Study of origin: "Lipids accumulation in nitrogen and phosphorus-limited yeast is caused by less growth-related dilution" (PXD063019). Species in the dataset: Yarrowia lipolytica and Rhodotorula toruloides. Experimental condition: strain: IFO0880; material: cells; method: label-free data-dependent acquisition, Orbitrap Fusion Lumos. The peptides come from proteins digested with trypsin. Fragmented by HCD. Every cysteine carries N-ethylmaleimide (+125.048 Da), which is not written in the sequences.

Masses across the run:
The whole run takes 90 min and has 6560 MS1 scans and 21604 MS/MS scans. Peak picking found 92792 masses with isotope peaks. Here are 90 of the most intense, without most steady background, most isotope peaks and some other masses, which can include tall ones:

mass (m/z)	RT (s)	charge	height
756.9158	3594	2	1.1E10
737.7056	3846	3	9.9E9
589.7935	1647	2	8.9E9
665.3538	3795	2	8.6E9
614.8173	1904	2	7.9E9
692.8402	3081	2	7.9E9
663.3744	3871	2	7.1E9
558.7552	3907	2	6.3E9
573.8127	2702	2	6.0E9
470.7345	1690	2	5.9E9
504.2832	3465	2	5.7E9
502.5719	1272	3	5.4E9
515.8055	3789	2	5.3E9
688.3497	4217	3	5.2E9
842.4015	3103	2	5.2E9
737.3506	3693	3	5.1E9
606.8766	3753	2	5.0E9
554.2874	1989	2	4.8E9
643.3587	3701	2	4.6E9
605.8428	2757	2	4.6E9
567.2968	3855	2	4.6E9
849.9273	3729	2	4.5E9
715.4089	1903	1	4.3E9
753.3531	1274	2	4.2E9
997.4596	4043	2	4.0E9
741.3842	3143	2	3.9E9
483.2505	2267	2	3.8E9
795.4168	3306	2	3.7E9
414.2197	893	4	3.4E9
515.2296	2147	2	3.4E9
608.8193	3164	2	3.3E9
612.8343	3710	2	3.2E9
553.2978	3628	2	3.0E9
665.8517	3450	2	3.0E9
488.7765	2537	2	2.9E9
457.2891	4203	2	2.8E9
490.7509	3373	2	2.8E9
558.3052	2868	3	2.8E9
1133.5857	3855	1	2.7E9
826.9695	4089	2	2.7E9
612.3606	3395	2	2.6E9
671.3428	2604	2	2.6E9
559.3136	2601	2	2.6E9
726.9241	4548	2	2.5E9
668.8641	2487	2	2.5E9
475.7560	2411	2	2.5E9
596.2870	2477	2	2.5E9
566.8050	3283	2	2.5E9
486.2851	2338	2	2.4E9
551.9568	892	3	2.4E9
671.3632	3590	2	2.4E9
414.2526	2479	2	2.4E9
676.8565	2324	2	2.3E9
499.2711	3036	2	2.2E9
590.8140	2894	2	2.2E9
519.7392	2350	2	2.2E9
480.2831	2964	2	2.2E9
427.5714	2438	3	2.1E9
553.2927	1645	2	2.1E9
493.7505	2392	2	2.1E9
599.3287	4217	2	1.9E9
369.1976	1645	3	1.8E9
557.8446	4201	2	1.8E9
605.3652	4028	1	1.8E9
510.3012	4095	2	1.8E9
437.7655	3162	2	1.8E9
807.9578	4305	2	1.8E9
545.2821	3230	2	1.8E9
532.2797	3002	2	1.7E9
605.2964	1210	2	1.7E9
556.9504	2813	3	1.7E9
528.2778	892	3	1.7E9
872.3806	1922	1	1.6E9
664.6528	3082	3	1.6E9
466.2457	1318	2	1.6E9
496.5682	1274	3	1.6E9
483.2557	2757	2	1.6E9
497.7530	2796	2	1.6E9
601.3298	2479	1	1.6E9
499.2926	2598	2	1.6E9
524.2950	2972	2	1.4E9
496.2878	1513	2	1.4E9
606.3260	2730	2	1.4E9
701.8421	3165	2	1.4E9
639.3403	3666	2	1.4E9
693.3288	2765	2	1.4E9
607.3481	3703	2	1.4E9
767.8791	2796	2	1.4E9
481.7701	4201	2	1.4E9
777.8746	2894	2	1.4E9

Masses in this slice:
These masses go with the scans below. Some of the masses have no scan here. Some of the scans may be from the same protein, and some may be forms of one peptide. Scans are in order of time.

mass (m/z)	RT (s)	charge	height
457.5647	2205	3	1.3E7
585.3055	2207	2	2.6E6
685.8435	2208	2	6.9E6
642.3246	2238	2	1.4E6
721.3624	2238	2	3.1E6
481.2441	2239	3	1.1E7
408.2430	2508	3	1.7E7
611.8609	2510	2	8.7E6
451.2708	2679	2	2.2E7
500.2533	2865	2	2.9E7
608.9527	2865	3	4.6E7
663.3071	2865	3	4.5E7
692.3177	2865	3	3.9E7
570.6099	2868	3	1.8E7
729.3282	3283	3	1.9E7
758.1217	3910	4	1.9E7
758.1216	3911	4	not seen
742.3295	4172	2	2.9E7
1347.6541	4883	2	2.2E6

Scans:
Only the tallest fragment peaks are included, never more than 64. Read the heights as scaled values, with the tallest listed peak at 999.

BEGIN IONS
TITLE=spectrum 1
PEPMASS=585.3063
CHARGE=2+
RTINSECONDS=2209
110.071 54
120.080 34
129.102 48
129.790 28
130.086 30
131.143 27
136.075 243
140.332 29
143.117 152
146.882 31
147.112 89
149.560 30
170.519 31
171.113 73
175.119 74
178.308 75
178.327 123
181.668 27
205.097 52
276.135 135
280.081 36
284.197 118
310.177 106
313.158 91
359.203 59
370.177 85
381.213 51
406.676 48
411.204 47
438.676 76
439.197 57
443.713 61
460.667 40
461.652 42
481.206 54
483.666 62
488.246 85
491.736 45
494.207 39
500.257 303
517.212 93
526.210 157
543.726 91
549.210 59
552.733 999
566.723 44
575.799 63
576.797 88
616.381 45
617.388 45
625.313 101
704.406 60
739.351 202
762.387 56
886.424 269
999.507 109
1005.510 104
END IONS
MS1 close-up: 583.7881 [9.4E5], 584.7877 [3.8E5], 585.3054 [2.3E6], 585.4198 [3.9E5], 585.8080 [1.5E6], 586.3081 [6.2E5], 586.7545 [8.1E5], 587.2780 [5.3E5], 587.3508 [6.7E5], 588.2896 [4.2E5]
Leading candidate: GILFNHESPR
Confidence in the match: 99%
Also possible: -
From: GDP-mannose 4,6 dehydratase (AAT19DRAFT_10989, A0A2S9ZYL1)
Fragment ions: 175.119 y1 | 359.203 y3 | 488.246 y4 | 625.313 y5 | 313.158 y5 2+ | 739.351 y6 | 370.177 y6 2+ | 886.424 y7 | 443.713 y7 2+ | 999.507 y8 | 500.257 y8 2+ | 171.113 b2 | 284.197 b3 | 491.736 y8-NH3 2+ | 143.117 a2 | 576.797 prec-NH3 2+ | 110.071 imm H | 120.080 imm F

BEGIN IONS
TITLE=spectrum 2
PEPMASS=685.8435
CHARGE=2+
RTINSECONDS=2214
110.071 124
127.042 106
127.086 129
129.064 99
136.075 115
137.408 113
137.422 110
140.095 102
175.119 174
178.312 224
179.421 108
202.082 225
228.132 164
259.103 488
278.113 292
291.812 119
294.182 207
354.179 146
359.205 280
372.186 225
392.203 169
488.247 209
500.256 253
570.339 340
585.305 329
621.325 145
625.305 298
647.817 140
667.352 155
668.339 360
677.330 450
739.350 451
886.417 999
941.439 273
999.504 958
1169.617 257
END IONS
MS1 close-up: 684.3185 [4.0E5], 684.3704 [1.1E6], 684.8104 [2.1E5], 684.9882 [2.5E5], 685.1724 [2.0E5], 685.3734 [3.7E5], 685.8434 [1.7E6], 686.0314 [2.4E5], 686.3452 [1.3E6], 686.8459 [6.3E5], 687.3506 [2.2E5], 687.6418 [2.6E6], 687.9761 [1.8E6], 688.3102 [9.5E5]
Against scan 1, this peptide measures about 201.07 Da heavier. The two peak together, so the shorter may have broken off the longer in the ion source. Shared peaks include scan 1's y1, y3, y4, y5, y6, y7, y8 and y8 2+. Moved by the same mass: that scan's b2 to 372.186 (b4 here).
Leading candidate: SNGILFNHESPR
Confidence in the match: 99%
Also possible: -
From: GDP-mannose 4,6 dehydratase (AAT19DRAFT_10989, A0A2S9ZYL1)
Fragment ions: 175.119 y1 | 359.205 y3 | 488.247 y4 | 625.305 y5 | 739.350 y6 | 886.417 y7 | 999.504 y8 | 500.256 y8 2+ | 1169.617 y10 | 585.305 y10 2+ | 202.082 b2 | 259.103 b3 | 372.186 b4 | 354.179 b4-H2O | 677.330 prec-NH3 2+ | 110.071 imm H

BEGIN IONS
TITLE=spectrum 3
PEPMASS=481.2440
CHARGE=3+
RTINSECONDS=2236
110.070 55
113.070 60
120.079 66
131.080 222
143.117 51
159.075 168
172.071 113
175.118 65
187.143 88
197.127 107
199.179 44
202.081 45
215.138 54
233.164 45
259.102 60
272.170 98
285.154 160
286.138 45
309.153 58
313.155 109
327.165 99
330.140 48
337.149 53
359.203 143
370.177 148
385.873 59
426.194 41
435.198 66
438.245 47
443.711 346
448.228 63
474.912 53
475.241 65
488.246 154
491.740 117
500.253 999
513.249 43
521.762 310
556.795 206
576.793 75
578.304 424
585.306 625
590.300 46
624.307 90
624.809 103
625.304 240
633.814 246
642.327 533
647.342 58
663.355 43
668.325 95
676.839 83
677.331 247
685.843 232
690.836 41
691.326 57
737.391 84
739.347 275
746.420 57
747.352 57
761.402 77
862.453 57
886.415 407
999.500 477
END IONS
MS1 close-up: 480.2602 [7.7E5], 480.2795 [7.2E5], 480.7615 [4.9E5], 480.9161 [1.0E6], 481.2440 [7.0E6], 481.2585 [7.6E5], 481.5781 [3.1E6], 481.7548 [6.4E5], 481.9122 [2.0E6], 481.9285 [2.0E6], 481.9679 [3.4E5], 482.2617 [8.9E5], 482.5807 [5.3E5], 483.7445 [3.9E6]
Against scan 2, this peptide measures about 71.04 Da heavier. Recurring here: that scan's y3, y4, y5, y6, y7, y8, y8 2+ and y10 2+. Shifted by that mass: that scan's b3 to 330.140 (b4 here).
Leading candidate: ASNGILFNHESPR
Confidence in the match: 99%
Also possible: -
From: GDP-mannose 4,6 dehydratase (AAT19DRAFT_10989, A0A2S9ZYL1)
Fragment ions: 175.118 y1 | 272.170 y2 | 359.203 y3 | 488.246 y4 | 625.304 y5 | 313.155 y5 2+ | 739.347 y6 | 370.177 y6 2+ | 886.415 y7 | 443.711 y7 2+ | 999.500 y8 | 500.253 y8 2+ | 556.795 y9 2+ | 585.306 y10 2+ | 642.327 y11 2+ | 685.843 y12 2+ | 159.075 b2 | 330.140 b4 | 435.198 y7-NH3 2+ | 491.740 y8-NH3 2+ | 576.793 y10-NH3 2+ | 633.814 y11-NH3 2+ | 676.839 y12-H2O 2+ | 677.331 y12-NH3 2+ | 426.194 b5-NH3 | 131.080 a2 | 475.241 prec-H2O 3+ | 172.071 int NG | 202.081 int SN | 259.102 int SNG | 285.154 int NGI | 110.070 imm H | 120.079 imm F

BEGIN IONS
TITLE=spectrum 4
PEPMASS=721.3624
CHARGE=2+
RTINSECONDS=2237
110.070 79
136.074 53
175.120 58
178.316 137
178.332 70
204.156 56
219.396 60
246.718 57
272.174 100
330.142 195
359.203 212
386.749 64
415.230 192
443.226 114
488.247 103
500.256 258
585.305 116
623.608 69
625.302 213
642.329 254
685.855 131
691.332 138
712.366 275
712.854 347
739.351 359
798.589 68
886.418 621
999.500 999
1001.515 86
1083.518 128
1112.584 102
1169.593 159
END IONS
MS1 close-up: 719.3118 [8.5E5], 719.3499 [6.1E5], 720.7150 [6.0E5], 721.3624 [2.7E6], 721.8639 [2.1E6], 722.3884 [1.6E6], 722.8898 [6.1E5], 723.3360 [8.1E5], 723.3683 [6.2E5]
The same neutral mass as scan 3, at another charge and at about the same time. Recurring here: that scan's y5, y6, y7, y8, y8 2+, y10 2+, y11 2+ and y12 2+.
Leading candidate: ASNGILFNHESPR
Confidence in the match: 99%
Also possible: -
From: GDP-mannose 4,6 dehydratase (AAT19DRAFT_10989, A0A2S9ZYL1)
Fragment ions: 175.120 y1 | 272.174 y2 | 359.203 y3 | 488.247 y4 | 625.302 y5 | 739.351 y6 | 886.418 y7 | 999.500 y8 | 500.256 y8 2+ | 1112.584 y9 | 1169.593 y10 | 585.305 y10 2+ | 642.329 y11 2+ | 685.855 y12 2+ | 330.142 b4 | 443.226 b5 | 1083.518 b10 | 415.230 a5 | 712.366 prec-H2O 2+ | 712.854 prec-NH3 2+ | 110.070 imm H

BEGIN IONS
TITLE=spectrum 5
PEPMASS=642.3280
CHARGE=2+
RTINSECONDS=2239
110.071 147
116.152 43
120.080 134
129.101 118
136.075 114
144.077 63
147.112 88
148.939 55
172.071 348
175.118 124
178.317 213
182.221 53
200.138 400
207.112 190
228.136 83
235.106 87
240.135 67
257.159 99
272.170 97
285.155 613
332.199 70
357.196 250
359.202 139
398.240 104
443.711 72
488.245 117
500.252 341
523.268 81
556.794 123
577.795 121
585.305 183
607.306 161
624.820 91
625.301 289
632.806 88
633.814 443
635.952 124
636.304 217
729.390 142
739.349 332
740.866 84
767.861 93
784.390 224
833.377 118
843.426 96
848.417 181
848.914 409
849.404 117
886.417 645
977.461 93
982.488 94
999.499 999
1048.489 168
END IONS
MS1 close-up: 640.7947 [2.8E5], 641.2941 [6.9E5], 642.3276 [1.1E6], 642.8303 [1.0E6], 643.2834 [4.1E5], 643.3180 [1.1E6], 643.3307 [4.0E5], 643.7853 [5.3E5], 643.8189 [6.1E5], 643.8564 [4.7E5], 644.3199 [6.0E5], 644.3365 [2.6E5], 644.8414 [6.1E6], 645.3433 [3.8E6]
Compared with scan 2, the neutral mass is about 87.03 Da lighter. Recurring here: that scan's y3, y4, y5, y6, y7, y8, y8 2+ and y10 2+. Shifted by that mass: scan 2's b3 to 172.071 (b2 here), b4 to 285.155 (b3 here).
Leading candidate: NGILFNHESPR
Confidence in the match: 99%
Also possible: -
From: GDP-mannose 4,6 dehydratase (AAT19DRAFT_10989, A0A2S9ZYL1)
Fragment ions: 175.118 y1 | 272.170 y2 | 359.202 y3 | 488.245 y4 | 625.301 y5 | 739.349 y6 | 886.417 y7 | 443.711 y7 2+ | 999.499 y8 | 500.252 y8 2+ | 556.794 y9 2+ | 585.305 y10 2+ | 172.071 b2 | 285.155 b3 | 398.240 b4 | 144.077 a2 | 257.159 a3 | 633.814 prec-NH3 2+ | 110.071 imm H | 120.080 imm F

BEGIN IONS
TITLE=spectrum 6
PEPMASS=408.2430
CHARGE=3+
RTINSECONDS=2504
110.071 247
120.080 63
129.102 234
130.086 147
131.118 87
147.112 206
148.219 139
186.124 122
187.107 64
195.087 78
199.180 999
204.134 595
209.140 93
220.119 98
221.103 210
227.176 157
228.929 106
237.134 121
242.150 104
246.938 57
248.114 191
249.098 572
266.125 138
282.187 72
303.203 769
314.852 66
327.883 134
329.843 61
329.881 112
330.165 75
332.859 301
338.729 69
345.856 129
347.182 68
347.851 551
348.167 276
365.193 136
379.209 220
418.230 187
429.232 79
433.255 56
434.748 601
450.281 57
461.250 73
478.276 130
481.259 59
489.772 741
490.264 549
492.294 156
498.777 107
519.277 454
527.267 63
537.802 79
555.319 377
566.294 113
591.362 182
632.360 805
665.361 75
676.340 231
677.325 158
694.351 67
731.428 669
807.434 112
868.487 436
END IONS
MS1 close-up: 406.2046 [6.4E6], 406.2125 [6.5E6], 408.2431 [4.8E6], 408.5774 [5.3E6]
Leading candidate: LIQHVLTDVGK
Confidence in the match: 99%
Also possible: -
From: Serine/threonine-protein kinase TOR (FGENESH: predicted gene_2.130, A0A0K3C9A5)
Fragment ions: 147.112 y1 | 204.134 y2 | 303.203 y3 | 418.230 y4 | 519.277 y5 | 632.360 y6 | 731.428 y7 | 868.487 y8 | 434.748 y8 2+ | 498.777 y9 2+ | 555.319 y10 2+ | 227.176 b2 | 492.294 b4 | 591.362 b5 | 129.102 y1-H2O | 130.086 y1-NH3 | 186.124 y2-H2O | 187.107 y2-NH3 | 489.772 y9-H2O 2+ | 490.264 y9-NH3 2+ | 199.180 a2 | 209.140 int HV-CO | 237.134 int HV | 242.150 int IQ | 266.125 int QH | 330.165 int LTD | 365.193 int QHV | 379.209 int IQH | 429.232 int VLTD | 478.276 int IQHV | 110.071 imm H

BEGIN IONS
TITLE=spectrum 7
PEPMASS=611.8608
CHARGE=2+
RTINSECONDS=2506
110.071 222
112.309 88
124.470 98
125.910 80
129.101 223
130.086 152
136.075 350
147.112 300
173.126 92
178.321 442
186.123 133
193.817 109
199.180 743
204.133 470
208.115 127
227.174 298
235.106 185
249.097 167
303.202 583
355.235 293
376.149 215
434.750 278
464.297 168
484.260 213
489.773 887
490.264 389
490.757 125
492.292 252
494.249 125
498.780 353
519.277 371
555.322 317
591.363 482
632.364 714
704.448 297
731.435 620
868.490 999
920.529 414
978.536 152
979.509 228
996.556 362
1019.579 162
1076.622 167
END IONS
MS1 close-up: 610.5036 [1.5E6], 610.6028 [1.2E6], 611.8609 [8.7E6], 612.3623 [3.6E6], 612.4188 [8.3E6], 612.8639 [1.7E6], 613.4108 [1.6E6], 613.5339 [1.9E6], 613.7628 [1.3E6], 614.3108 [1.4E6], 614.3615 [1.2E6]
Same neutral mass as scan 6, in a different charge state and at about the same time. Shared peaks include scan 6's y3, y5, y6, y7, y8, y8 2+, y9 2+ and y10 2+.
Leading candidate: LIQHVLTDVGK
Confidence in the match: 99%
Also possible: -
From: Serine/threonine-protein kinase TOR (FGENESH: predicted gene_2.130, A0A0K3C9A5)
Fragment ions: 147.112 y1 | 204.133 y2 | 303.202 y3 | 519.277 y5 | 632.364 y6 | 731.435 y7 | 868.490 y8 | 434.750 y8 2+ | 996.556 y9 | 498.780 y9 2+ | 555.322 y10 2+ | 227.174 b2 | 355.235 b3 | 492.292 b4 | 591.363 b5 | 704.448 b6 | 920.529 b8 | 1019.579 b9 | 1076.622 b10 | 129.101 y1-H2O | 130.086 y1-NH3 | 186.123 y2-H2O | 978.536 y9-H2O | 979.509 y9-NH3 | 489.773 y9-H2O 2+ | 490.264 y9-NH3 2+ | 199.180 a2 | 464.297 a4 | 110.071 imm H

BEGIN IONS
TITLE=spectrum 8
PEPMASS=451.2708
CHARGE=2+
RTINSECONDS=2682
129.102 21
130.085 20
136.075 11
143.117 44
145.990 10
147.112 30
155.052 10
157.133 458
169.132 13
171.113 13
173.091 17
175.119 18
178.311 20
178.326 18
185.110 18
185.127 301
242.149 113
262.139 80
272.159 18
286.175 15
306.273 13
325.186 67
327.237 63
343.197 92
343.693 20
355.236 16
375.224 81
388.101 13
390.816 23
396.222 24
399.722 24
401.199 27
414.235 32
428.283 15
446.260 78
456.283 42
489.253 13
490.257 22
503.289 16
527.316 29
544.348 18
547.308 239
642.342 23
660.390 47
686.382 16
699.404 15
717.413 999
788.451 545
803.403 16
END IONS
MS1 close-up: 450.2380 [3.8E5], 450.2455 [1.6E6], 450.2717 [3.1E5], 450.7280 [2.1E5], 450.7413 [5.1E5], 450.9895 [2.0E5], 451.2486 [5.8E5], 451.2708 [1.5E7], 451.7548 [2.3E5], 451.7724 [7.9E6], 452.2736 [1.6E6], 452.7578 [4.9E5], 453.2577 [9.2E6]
Leading candidate: LAGITAIDK
Confidence in the match: 99%
Also possible: -
From: Serine/threonine-protein kinase TOR (FGENESH: predicted gene_2.130, A0A0K3C9A5)
Fragment ions: 147.112 y1 | 262.139 y2 | 375.224 y3 | 446.260 y4 | 547.308 y5 | 660.390 y6 | 717.413 y7 | 788.451 y8 | 185.127 b2 | 242.149 b3 | 355.236 b4 | 456.283 b5 | 527.316 b6 | 129.102 y1-H2O | 130.085 y1-NH3 | 699.404 y7-H2O | 157.133 a2 | 327.237 a4 | 428.283 a5 | 143.117 int GI-CO | 171.113 int GI | 173.091 int TA | 272.159 int GIT | 286.175 int ITA | 343.197 int AGIT

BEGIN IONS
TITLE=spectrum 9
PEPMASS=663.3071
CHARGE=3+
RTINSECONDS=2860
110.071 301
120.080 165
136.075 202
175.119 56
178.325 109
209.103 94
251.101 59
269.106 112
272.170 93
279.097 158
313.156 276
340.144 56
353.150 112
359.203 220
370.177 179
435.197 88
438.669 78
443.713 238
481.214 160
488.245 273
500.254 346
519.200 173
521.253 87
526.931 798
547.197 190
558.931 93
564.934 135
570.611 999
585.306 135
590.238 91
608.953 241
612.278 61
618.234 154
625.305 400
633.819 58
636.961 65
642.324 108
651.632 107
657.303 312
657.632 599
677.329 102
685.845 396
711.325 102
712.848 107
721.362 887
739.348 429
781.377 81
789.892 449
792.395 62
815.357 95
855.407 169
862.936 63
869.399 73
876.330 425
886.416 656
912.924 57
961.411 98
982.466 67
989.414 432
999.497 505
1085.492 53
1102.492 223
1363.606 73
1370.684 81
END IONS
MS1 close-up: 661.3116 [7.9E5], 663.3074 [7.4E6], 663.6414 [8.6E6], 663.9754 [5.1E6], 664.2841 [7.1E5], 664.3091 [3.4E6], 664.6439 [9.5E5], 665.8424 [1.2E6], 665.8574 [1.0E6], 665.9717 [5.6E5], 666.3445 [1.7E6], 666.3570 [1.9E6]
Relative to scan 4, the neutral mass is about 546.19 Da heavier. Shared peaks include scan 4's y5, y6, y7, y8, y8 2+, y10 2+, y11 2+ and y12 2+. Moved by the same mass: that scan's b4 to 876.330 (b8 here), b5 to 989.414 (b9 here).
Leading candidate: YDMHASNGILFNHESPR
Confidence in the match: 99%
Also possible: -
From: GDP-mannose 4,6 dehydratase (AAT19DRAFT_10989, A0A2S9ZYL1)
Fragment ions: 175.119 y1 | 272.170 y2 | 359.203 y3 | 488.245 y4 | 625.305 y5 | 313.156 y5 2+ | 739.348 y6 | 370.177 y6 2+ | 886.416 y7 | 443.713 y7 2+ | 999.497 y8 | 500.254 y8 2+ | 585.306 y10 2+ | 642.324 y11 2+ | 1370.684 y12 | 685.845 y12 2+ | 721.362 y13 2+ | 789.892 y14 2+ | 526.931 y14 3+ | 855.407 y15 2+ | 570.611 y15 3+ | 912.924 y16 2+ | 608.953 y16 3+ | 279.097 b2 | 547.197 b4 | 618.234 b5 | 876.330 b8 | 438.669 b8 2+ | 989.414 b9 | 1102.492 b10 | 1363.606 b12 | 815.357 b14 2+ | 435.197 y7-NH3 2+ | 982.466 y8-NH3 | 633.819 y11-NH3 2+ | 677.329 y12-NH3 2+ | 712.848 y13-NH3 2+ | 781.377 y14-NH3 2+ | 251.101 a2 | 519.200 a4 | 590.238 a5 | 657.303 prec-H2O 3+ | 657.632 prec-NH3 3+ | 209.103 int HA | 269.106 int MH | 340.144 int MHA | 110.071 imm H | 120.080 imm F | 136.075 imm Y

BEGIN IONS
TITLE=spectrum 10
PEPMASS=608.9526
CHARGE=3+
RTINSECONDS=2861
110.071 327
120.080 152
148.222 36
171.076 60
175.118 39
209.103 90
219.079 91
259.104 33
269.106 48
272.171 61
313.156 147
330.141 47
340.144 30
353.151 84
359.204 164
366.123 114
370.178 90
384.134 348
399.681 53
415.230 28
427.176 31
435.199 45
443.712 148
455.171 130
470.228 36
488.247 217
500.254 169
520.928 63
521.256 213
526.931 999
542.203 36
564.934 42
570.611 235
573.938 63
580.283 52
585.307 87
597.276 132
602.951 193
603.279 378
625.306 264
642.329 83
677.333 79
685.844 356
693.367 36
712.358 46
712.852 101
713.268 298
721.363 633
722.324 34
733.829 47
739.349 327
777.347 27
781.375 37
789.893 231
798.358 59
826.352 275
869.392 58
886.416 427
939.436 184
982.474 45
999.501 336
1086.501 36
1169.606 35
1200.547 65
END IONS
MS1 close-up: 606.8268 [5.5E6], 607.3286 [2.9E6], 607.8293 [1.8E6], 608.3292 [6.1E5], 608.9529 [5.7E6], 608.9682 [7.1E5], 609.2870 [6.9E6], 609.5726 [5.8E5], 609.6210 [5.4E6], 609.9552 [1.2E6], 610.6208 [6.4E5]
Relative to scan 9, this peptide measures about 163.06 Da lighter. The two peak together, so the shorter may have broken off the longer in the ion source. Recurring here: scan 9's y8 2+, y10 2+, y11 2+, y12 2+, y13 2+, y14 2+, y14 3+ and y15 3+. Moved by the same mass: that scan's b4 to 384.134 (b3 here), b5 to 455.171 (b4 here), b8 to 713.268 (b7 here), b9 to 826.352 (b8 here), b10 to 939.436 (b9 here).
Leading candidate: DMHASNGILFNHESPR
Confidence in the match: 99%
Also possible: -
From: GDP-mannose 4,6 dehydratase (AAT19DRAFT_10989, A0A2S9ZYL1)
Fragment ions: 175.118 y1 | 272.171 y2 | 359.204 y3 | 488.247 y4 | 625.306 y5 | 313.156 y5 2+ | 739.349 y6 | 370.178 y6 2+ | 886.416 y7 | 443.712 y7 2+ | 999.501 y8 | 500.254 y8 2+ | 1169.606 y10 | 585.307 y10 2+ | 642.329 y11 2+ | 685.844 y12 2+ | 721.363 y13 2+ | 789.893 y14 2+ | 526.931 y14 3+ | 570.611 y15 3+ | 384.134 b3 | 455.171 b4 | 542.203 b5 | 713.268 b7 | 826.352 b8 | 939.436 b9 | 1086.501 b10 | 1200.547 b11 | 733.829 b13 2+ | 777.347 b14 2+ | 722.324 y6-NH3 | 869.392 y7-NH3 | 435.199 y7-NH3 2+ | 982.474 y8-NH3 | 677.333 y12-NH3 2+ | 712.358 y13-H2O 2+ | 712.852 y13-NH3 2+ | 781.375 y14-NH3 2+ | 366.123 b3-H2O | 219.079 a2 | 427.176 a4 | 798.358 a8 | 602.951 prec-H2O 3+ | 603.279 prec-NH3 3+ | 209.103 int HA | 259.104 int SNG | 269.106 int MH | 330.141 int ASNG | 340.144 int MHA | 110.071 imm H | 120.080 imm F

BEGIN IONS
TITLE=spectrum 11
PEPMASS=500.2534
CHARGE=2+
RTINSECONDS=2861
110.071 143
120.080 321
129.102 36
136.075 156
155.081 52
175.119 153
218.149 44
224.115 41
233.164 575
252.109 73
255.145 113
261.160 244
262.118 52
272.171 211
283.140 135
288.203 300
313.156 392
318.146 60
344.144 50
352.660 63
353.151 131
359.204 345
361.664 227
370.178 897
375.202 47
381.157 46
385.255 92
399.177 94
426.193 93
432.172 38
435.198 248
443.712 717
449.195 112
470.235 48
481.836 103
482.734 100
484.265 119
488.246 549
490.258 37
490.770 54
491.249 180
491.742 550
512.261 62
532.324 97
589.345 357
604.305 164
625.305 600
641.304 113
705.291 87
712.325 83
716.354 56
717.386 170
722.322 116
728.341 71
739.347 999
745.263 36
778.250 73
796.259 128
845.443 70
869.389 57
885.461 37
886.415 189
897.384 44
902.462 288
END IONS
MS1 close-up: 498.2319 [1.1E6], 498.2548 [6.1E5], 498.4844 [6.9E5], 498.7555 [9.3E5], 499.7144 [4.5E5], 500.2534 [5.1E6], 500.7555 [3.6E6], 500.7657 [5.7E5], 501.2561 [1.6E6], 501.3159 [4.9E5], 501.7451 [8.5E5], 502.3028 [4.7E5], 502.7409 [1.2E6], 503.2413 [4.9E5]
Compared with scan 1, this peptide measures about 170.11 Da lighter. The peaks in common include scan 1's y3, y4, y5, y5 2+, y6, y6 2+, y7 and y7 2+.
Leading candidate: LFNHESPR
Confidence in the match: 99%
Also possible: -
From: GDP-mannose 4,6 dehydratase (AAT19DRAFT_10989, A0A2S9ZYL1)
Fragment ions: 175.119 y1 | 272.171 y2 | 359.204 y3 | 488.246 y4 | 625.305 y5 | 313.156 y5 2+ | 739.347 y6 | 370.178 y6 2+ | 886.415 y7 | 443.712 y7 2+ | 261.160 b2 | 375.202 b3 | 512.261 b4 | 641.304 b5 | 728.341 b6 | 255.145 y2-NH3 | 470.235 y4-H2O | 722.322 y6-NH3 | 361.664 y6-NH3 2+ | 869.389 y7-NH3 | 435.198 y7-NH3 2+ | 233.164 a2 | 484.265 a4 | 491.249 prec-H2O 2+ | 491.742 prec-NH3 2+ | 224.115 int NH-CO | 252.109 int NH | 262.118 int FN | 399.177 int FNH | 110.071 imm H | 120.080 imm F

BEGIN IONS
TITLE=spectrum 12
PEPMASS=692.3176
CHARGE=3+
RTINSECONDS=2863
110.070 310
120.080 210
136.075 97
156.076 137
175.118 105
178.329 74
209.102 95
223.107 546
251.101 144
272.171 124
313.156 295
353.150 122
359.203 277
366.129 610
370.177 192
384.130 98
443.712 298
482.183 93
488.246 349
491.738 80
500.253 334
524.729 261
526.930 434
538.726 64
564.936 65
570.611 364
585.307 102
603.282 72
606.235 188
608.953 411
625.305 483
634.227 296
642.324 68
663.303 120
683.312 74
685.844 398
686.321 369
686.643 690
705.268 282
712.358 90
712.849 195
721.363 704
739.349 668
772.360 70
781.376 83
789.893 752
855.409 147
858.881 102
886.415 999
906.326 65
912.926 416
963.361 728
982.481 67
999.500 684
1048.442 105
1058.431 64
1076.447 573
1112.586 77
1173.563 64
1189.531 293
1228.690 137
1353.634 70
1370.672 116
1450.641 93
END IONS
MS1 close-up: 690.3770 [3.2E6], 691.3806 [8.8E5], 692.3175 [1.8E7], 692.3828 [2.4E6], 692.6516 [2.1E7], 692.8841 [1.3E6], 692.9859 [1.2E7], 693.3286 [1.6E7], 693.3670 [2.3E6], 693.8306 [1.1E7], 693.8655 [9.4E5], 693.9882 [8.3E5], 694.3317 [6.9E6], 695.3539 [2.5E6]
Relative to scan 9, this peptide measures about 87.03 Da heavier. The two peak together, so the shorter may have broken off the longer in the ion source. Shared peaks include that scan's y12, y12 2+, y13 2+, y14 2+, y15 2+, y15 3+, y16 2+ and y16 3+. Moved by the same mass, divided by the ion's charge: that scan's b2 to 366.129 (b3 here), b4 to 634.227 (b5 here), b5 to 705.268 (b6 here), b8 to 963.361 (b9 here), b8 2+ to 482.183 (b9 2+ here).
Leading candidate: SYDMHASNGILFNHESPR
Confidence in the match: 99%
Also possible: -
From: GDP-mannose 4,6 dehydratase (AAT19DRAFT_10989, A0A2S9ZYL1)
Fragment ions: 175.118 y1 | 272.171 y2 | 359.203 y3 | 488.246 y4 | 625.305 y5 | 313.156 y5 2+ | 739.349 y6 | 370.177 y6 2+ | 886.415 y7 | 443.712 y7 2+ | 999.500 y8 | 500.253 y8 2+ | 1112.586 y9 | 585.307 y10 2+ | 642.324 y11 2+ | 1370.672 y12 | 685.844 y12 2+ | 721.363 y13 2+ | 789.893 y14 2+ | 855.409 y15 2+ | 570.611 y15 3+ | 912.926 y16 2+ | 608.953 y16 3+ | 663.303 y17 3+ | 251.101 b2 | 366.129 b3 | 634.227 b5 | 705.268 b6 | 963.361 b9 | 482.183 b9 2+ | 1076.447 b10 | 538.726 b10 2+ | 1189.531 b11 | 1450.641 b13 | 858.881 b15 2+ | 982.481 y8-NH3 | 491.738 y8-NH3 2+ | 712.358 y13-H2O 2+ | 712.849 y13-NH3 2+ | 781.376 y14-NH3 2+ | 1058.431 b10-H2O | 223.107 a2 | 606.235 a5 | 686.321 prec-H2O 3+ | 686.643 prec-NH3 3+ | 209.102 int HA | 384.130 int DMH | 110.070 imm H | 120.080 imm F | 136.075 imm Y

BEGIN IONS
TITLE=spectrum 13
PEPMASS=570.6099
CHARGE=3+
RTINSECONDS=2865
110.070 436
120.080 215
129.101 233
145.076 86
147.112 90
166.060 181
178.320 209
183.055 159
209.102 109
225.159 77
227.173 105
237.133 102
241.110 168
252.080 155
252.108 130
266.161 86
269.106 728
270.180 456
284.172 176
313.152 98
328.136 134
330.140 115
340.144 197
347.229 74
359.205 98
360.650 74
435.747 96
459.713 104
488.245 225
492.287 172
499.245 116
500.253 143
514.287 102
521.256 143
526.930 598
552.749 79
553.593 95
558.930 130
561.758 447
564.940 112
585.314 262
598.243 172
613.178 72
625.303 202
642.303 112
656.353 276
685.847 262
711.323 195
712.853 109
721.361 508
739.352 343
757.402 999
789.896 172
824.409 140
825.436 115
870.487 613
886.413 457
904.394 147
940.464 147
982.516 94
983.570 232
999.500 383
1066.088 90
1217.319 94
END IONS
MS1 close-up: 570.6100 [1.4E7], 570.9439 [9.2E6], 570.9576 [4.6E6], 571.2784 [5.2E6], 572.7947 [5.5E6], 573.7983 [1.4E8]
Against scan 10, this peptide measures about 115.03 Da lighter. The peaks in common include that scan's y7, y8, y8 2+, y10 2+, y12 2+, y13 2+, y14 2+ and y14 3+. Shifted by that mass: that scan's b3 to 269.106 (b2 here), b4 to 340.144 (b3 here), b7 to 598.243 (b6 here), b8 to 711.323 (b7 here), b9 to 824.409 (b8 here).
Leading candidate: MHASNGILFNHESPR
Confidence in the match: 99%
Also possible: -
From: GDP-mannose 4,6 dehydratase (AAT19DRAFT_10989, A0A2S9ZYL1)
Fragment ions: 359.205 y3 | 488.245 y4 | 625.303 y5 | 313.152 y5 2+ | 739.352 y6 | 886.413 y7 | 999.500 y8 | 500.253 y8 2+ | 585.314 y10 2+ | 685.847 y12 2+ | 721.361 y13 2+ | 789.896 y14 2+ | 526.930 y14 3+ | 269.106 b2 | 340.144 b3 | 598.243 b6 | 711.323 b7 | 824.409 b8 | 712.853 y13-NH3 2+ | 241.110 a2 | 564.940 prec-NH3 3+ | 209.102 int HA | 227.173 int IL | 252.108 int NH | 330.140 int ASNG | 110.070 imm H | 120.080 imm F

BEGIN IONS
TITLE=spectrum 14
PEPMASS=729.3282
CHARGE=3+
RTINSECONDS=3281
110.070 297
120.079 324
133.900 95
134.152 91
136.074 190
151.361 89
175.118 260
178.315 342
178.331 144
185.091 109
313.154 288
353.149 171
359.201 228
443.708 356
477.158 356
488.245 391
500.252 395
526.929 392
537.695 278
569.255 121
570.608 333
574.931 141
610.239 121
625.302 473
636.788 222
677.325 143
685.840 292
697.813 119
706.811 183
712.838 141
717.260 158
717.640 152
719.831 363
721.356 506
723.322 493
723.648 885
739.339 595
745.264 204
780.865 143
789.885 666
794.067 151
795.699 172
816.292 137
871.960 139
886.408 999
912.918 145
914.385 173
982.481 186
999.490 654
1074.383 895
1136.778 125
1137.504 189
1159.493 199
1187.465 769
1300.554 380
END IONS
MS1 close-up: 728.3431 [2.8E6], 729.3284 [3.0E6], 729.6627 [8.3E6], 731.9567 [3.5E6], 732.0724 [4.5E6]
Compared with scan 12, the neutral mass is about 111.03 Da heavier. Recurring here: that scan's y7, y7 2+, y8, y8 2+, y12 2+, y13 2+, y14 2+ and y16 2+. Moved by the same mass, divided by the ion's charge: that scan's b3 to 477.158 (b4 here), b5 to 745.264 (b6 here), b6 to 816.292 (b7 here), b9 to 1074.383 (b10 here), b9 2+ to 537.695 (b10 2+ here).
Leading candidate: (-18.01)-ESYDMHASNGILFNHESPR
Confidence in the match: 70%
Also possible: -
From: GDP-mannose 4,6 dehydratase (AAT19DRAFT_10989, A0A2S9ZYL1), if the peptide is right
Fragment ions: 175.118 y1 | 359.201 y3 | 488.245 y4 | 625.302 y5 | 313.154 y5 2+ | 739.339 y6 | 886.408 y7 | 443.708 y7 2+ | 999.490 y8 | 500.252 y8 2+ | 685.840 y12 2+ | 721.356 y13 2+ | 789.885 y14 2+ | 912.918 y16 2+ | 477.158 b4 | 745.264 b6 | 816.292 b7 | 1074.383 b10 | 537.695 b10 2+ | 1187.465 b11 | 1300.554 b12 | 914.385 b16 2+ | 677.325 y12-NH3 2+ | 712.838 y13-NH3 2+ | 717.260 a6 | 723.322 prec-H2O 3+ | 723.648 prec-NH3 3+ | 185.091 int SP | 110.070 imm H | 120.079 imm F | 136.074 imm Y

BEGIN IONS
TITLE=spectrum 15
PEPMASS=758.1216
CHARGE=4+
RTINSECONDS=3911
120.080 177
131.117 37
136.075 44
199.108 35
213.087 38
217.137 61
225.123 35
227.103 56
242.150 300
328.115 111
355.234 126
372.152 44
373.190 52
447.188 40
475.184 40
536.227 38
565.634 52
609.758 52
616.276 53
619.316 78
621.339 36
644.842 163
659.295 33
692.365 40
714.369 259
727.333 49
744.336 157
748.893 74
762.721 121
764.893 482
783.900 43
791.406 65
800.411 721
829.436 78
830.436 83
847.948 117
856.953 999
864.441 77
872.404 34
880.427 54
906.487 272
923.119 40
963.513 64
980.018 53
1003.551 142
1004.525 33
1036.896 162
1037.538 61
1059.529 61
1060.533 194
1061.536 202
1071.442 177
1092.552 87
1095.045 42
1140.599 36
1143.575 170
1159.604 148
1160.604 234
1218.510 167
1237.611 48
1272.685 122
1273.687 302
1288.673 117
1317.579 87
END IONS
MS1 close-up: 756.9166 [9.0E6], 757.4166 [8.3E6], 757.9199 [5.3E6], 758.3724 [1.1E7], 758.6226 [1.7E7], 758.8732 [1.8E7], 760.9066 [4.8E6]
Leading candidate: MLQQDQPDDFVLATGETHPVREFVEK
Confidence in the match: 99%
Also possible: -
From: GDP-mannose 4,6 dehydratase (AAT19DRAFT_10989, A0A2S9ZYL1)
Fragment ions: 1003.551 y8 | 621.339 y10 2+ | 714.369 y12 2+ | 764.893 y13 2+ | 800.411 y14 2+ | 856.953 y15 2+ | 980.018 y17 2+ | 1037.538 y18 2+ | 1095.045 y19 2+ | 1143.575 y20 2+ | 762.721 y20 3+ | 373.190 b3 | 616.276 b5 | 744.336 b6 | 1071.442 b9 | 1218.510 b10 | 1317.579 b11 | 791.406 y14-H2O 2+ | 847.948 y15-H2O 2+ | 217.137 a2 | 213.087 int PD | 242.150 int LQ | 328.115 int PDD | 372.152 int QQD | 475.184 int PDDF | 120.080 imm F

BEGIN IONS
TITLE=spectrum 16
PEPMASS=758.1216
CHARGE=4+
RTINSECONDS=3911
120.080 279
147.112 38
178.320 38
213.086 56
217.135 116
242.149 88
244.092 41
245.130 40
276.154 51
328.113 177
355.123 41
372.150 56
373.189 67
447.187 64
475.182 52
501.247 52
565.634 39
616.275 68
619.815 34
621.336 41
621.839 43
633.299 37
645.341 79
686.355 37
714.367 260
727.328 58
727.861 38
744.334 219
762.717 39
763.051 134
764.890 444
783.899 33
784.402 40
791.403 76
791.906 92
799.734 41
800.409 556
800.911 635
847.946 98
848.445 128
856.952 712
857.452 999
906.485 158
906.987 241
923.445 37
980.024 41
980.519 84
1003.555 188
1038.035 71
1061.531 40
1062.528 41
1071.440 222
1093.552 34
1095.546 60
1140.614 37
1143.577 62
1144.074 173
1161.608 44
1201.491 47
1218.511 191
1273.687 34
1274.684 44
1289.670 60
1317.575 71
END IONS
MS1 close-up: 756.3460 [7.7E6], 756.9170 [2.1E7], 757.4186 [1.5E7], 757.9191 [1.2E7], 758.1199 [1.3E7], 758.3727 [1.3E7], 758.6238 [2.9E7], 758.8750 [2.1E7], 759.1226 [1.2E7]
Same precursor as scan 15 and at about the same time. Shared peaks include scan 15's y10 2+, y12 2+, y13 2+, y14 2+, y15 2+, y17 2+, y20 2+ and y20 3+.
Leading candidate: MLQQDQPDDFVLATGETHPVREFVEK
Confidence in the match: 99%
Also possible: -
From: GDP-mannose 4,6 dehydratase (AAT19DRAFT_10989, A0A2S9ZYL1)
Fragment ions: 147.112 y1 | 276.154 y2 | 1003.555 y8 | 1140.614 y9 | 621.336 y10 2+ | 714.367 y12 2+ | 764.890 y13 2+ | 800.409 y14 2+ | 856.952 y15 2+ | 906.485 y16 2+ | 980.024 y17 2+ | 1143.577 y20 2+ | 762.717 y20 3+ | 245.130 b2 | 373.189 b3 | 501.247 b4 | 616.275 b5 | 744.334 b6 | 1071.440 b9 | 1218.511 b10 | 1317.575 b11 | 791.403 y14-H2O 2+ | 847.946 y15-H2O 2+ | 848.445 y15-NH3 2+ | 1201.491 b10-NH3 | 217.135 a2 | 213.086 int PD | 242.149 int LQ | 244.092 int QD | 328.113 int PDD | 372.150 int QQD | 475.182 int PDDF | 120.080 imm F | 621.839 y10 2+ isotope | 791.906 y14-H2O 2+ isotope | 800.911 y14 2+ isotope | 857.452 y15 2+ isotope | 906.987 y16 2+ isotope | 980.519 y17 2+ isotope

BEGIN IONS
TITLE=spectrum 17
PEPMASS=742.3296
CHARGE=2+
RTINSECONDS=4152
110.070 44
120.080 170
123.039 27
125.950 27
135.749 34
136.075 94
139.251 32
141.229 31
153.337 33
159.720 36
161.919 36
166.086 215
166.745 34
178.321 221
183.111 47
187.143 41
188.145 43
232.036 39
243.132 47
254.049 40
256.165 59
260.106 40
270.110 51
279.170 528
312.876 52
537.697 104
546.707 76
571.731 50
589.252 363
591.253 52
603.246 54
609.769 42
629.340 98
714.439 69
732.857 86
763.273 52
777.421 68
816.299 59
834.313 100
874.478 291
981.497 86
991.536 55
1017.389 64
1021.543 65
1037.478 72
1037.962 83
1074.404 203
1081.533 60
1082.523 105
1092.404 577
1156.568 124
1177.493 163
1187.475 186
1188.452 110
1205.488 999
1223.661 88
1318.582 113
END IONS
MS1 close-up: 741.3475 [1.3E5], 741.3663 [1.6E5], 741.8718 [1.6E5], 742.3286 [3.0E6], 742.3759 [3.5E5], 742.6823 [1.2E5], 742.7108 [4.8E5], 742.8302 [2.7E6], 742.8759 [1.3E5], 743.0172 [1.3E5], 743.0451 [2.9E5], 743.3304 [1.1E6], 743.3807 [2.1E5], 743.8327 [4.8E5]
Leading candidate: ESYDMHASNGILF
Confidence in the match: 75%
Also possible: -
From: GDP-mannose 4,6 dehydratase (AAT19DRAFT_10989, A0A2S9ZYL1), if the peptide is right
Fragment ions: 166.086 y1 | 279.170 y2 | 763.273 b6 | 834.313 b7 | 1092.404 b10 | 546.707 b10 2+ | 1205.488 b11 | 603.246 b11 2+ | 1318.582 b12 | 816.299 b7-H2O | 1017.389 b9-H2O | 1074.404 b10-H2O | 537.697 b10-H2O 2+ | 1187.475 b11-H2O | 1188.452 b11-NH3 | 1177.493 a11 | 110.070 imm H | 120.080 imm F | 136.075 imm Y

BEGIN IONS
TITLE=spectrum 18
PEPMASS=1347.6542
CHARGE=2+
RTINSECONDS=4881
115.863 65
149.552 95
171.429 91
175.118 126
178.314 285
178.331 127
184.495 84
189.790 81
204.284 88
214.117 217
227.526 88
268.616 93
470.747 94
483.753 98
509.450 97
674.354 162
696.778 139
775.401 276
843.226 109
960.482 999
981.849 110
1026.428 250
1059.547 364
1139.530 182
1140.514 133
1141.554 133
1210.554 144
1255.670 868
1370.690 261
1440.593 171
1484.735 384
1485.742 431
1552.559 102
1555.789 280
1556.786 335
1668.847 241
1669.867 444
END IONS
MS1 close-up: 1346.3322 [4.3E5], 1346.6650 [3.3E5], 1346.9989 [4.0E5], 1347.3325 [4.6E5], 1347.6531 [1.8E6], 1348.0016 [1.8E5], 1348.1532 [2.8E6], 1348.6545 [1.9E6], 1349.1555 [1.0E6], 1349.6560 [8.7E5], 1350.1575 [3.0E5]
Leading candidate: AAALSCCGVLANDPVVGQTSNNAIR
Confidence in the match: 90%
Also possible: -
From: Serine/threonine-protein kinase TOR (FGENESH: predicted gene_2.130, A0A0K3C9A5)
Fragment ions: 175.118 y1 | 674.354 y6 | 775.401 y7 | 960.482 y9 | 1059.547 y10 | 1255.670 y12 | 1370.690 y13 | 1484.735 y14 | 1668.847 y16 | 214.117 b3 | 1026.428 b9 | 1210.554 b11 | 1485.742 y14 isotope

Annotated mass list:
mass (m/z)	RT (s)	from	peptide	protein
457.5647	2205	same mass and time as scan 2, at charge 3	SNGILFNHESPR	GDP-mannose 4,6 dehydratase (A0A2S9ZYL1)
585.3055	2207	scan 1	GILFNHESPR	GDP-mannose 4,6 dehydratase (A0A2S9ZYL1)
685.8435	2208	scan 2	SNGILFNHESPR	GDP-mannose 4,6 dehydratase (A0A2S9ZYL1)
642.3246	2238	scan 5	NGILFNHESPR	GDP-mannose 4,6 dehydratase (A0A2S9ZYL1)
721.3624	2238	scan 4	ASNGILFNHESPR	GDP-mannose 4,6 dehydratase (A0A2S9ZYL1)
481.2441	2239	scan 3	ASNGILFNHESPR	GDP-mannose 4,6 dehydratase (A0A2S9ZYL1)
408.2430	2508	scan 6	LIQHVLTDVGK	Serine/threonine-protein kinase TOR (A0A0K3C9A5)
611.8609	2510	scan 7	LIQHVLTDVGK	Serine/threonine-protein kinase TOR (A0A0K3C9A5)
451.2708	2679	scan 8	LAGITAIDK	Serine/threonine-protein kinase TOR (A0A0K3C9A5)
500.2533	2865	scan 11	LFNHESPR	GDP-mannose 4,6 dehydratase (A0A2S9ZYL1)
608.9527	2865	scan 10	DMHASNGILFNHESPR	GDP-mannose 4,6 dehydratase (A0A2S9ZYL1)
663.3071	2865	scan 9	YDMHASNGILFNHESPR	GDP-mannose 4,6 dehydratase (A0A2S9ZYL1)
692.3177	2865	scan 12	SYDMHASNGILFNHESPR	GDP-mannose 4,6 dehydratase (A0A2S9ZYL1)
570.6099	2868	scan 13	MHASNGILFNHESPR	GDP-mannose 4,6 dehydratase (A0A2S9ZYL1)
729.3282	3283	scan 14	(-18.01)-ESYDMHASNGILFNHESPR (uncertain)	GDP-mannose 4,6 dehydratase (A0A2S9ZYL1), if the peptide is right
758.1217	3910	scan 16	MLQQDQPDDFVLATGETHPVREFVEK	GDP-mannose 4,6 dehydratase (A0A2S9ZYL1)
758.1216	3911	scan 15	MLQQDQPDDFVLATGETHPVREFVEK	GDP-mannose 4,6 dehydratase (A0A2S9ZYL1)
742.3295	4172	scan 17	ESYDMHASNGILF (uncertain)	GDP-mannose 4,6 dehydratase (A0A2S9ZYL1), if the peptide is right
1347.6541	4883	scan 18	AAALSCCGVLANDPVVGQTSNNAIR	Serine/threonine-protein kinase TOR (A0A0K3C9A5)

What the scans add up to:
- Scans 1, 2, 3, 4, 5, 9, 10, 11, 12, 13, 15 and 16: 10 peptides of GDP-mannose 4,6 dehydratase (AAT19DRAFT_10989, A0A2S9ZYL1). These scans cover residues 209-226 and 275-300 of its 393 residues. Scans 14 and 17 may belong here too.
- Scans 6, 7, 8 and 18: 3 peptides of Serine/threonine-protein kinase TOR (FGENESH: predicted gene_2.130, A0A0K3C9A5). These scans cover residues 82-90, 529-553 and 1792-1802 of its 2364 residues.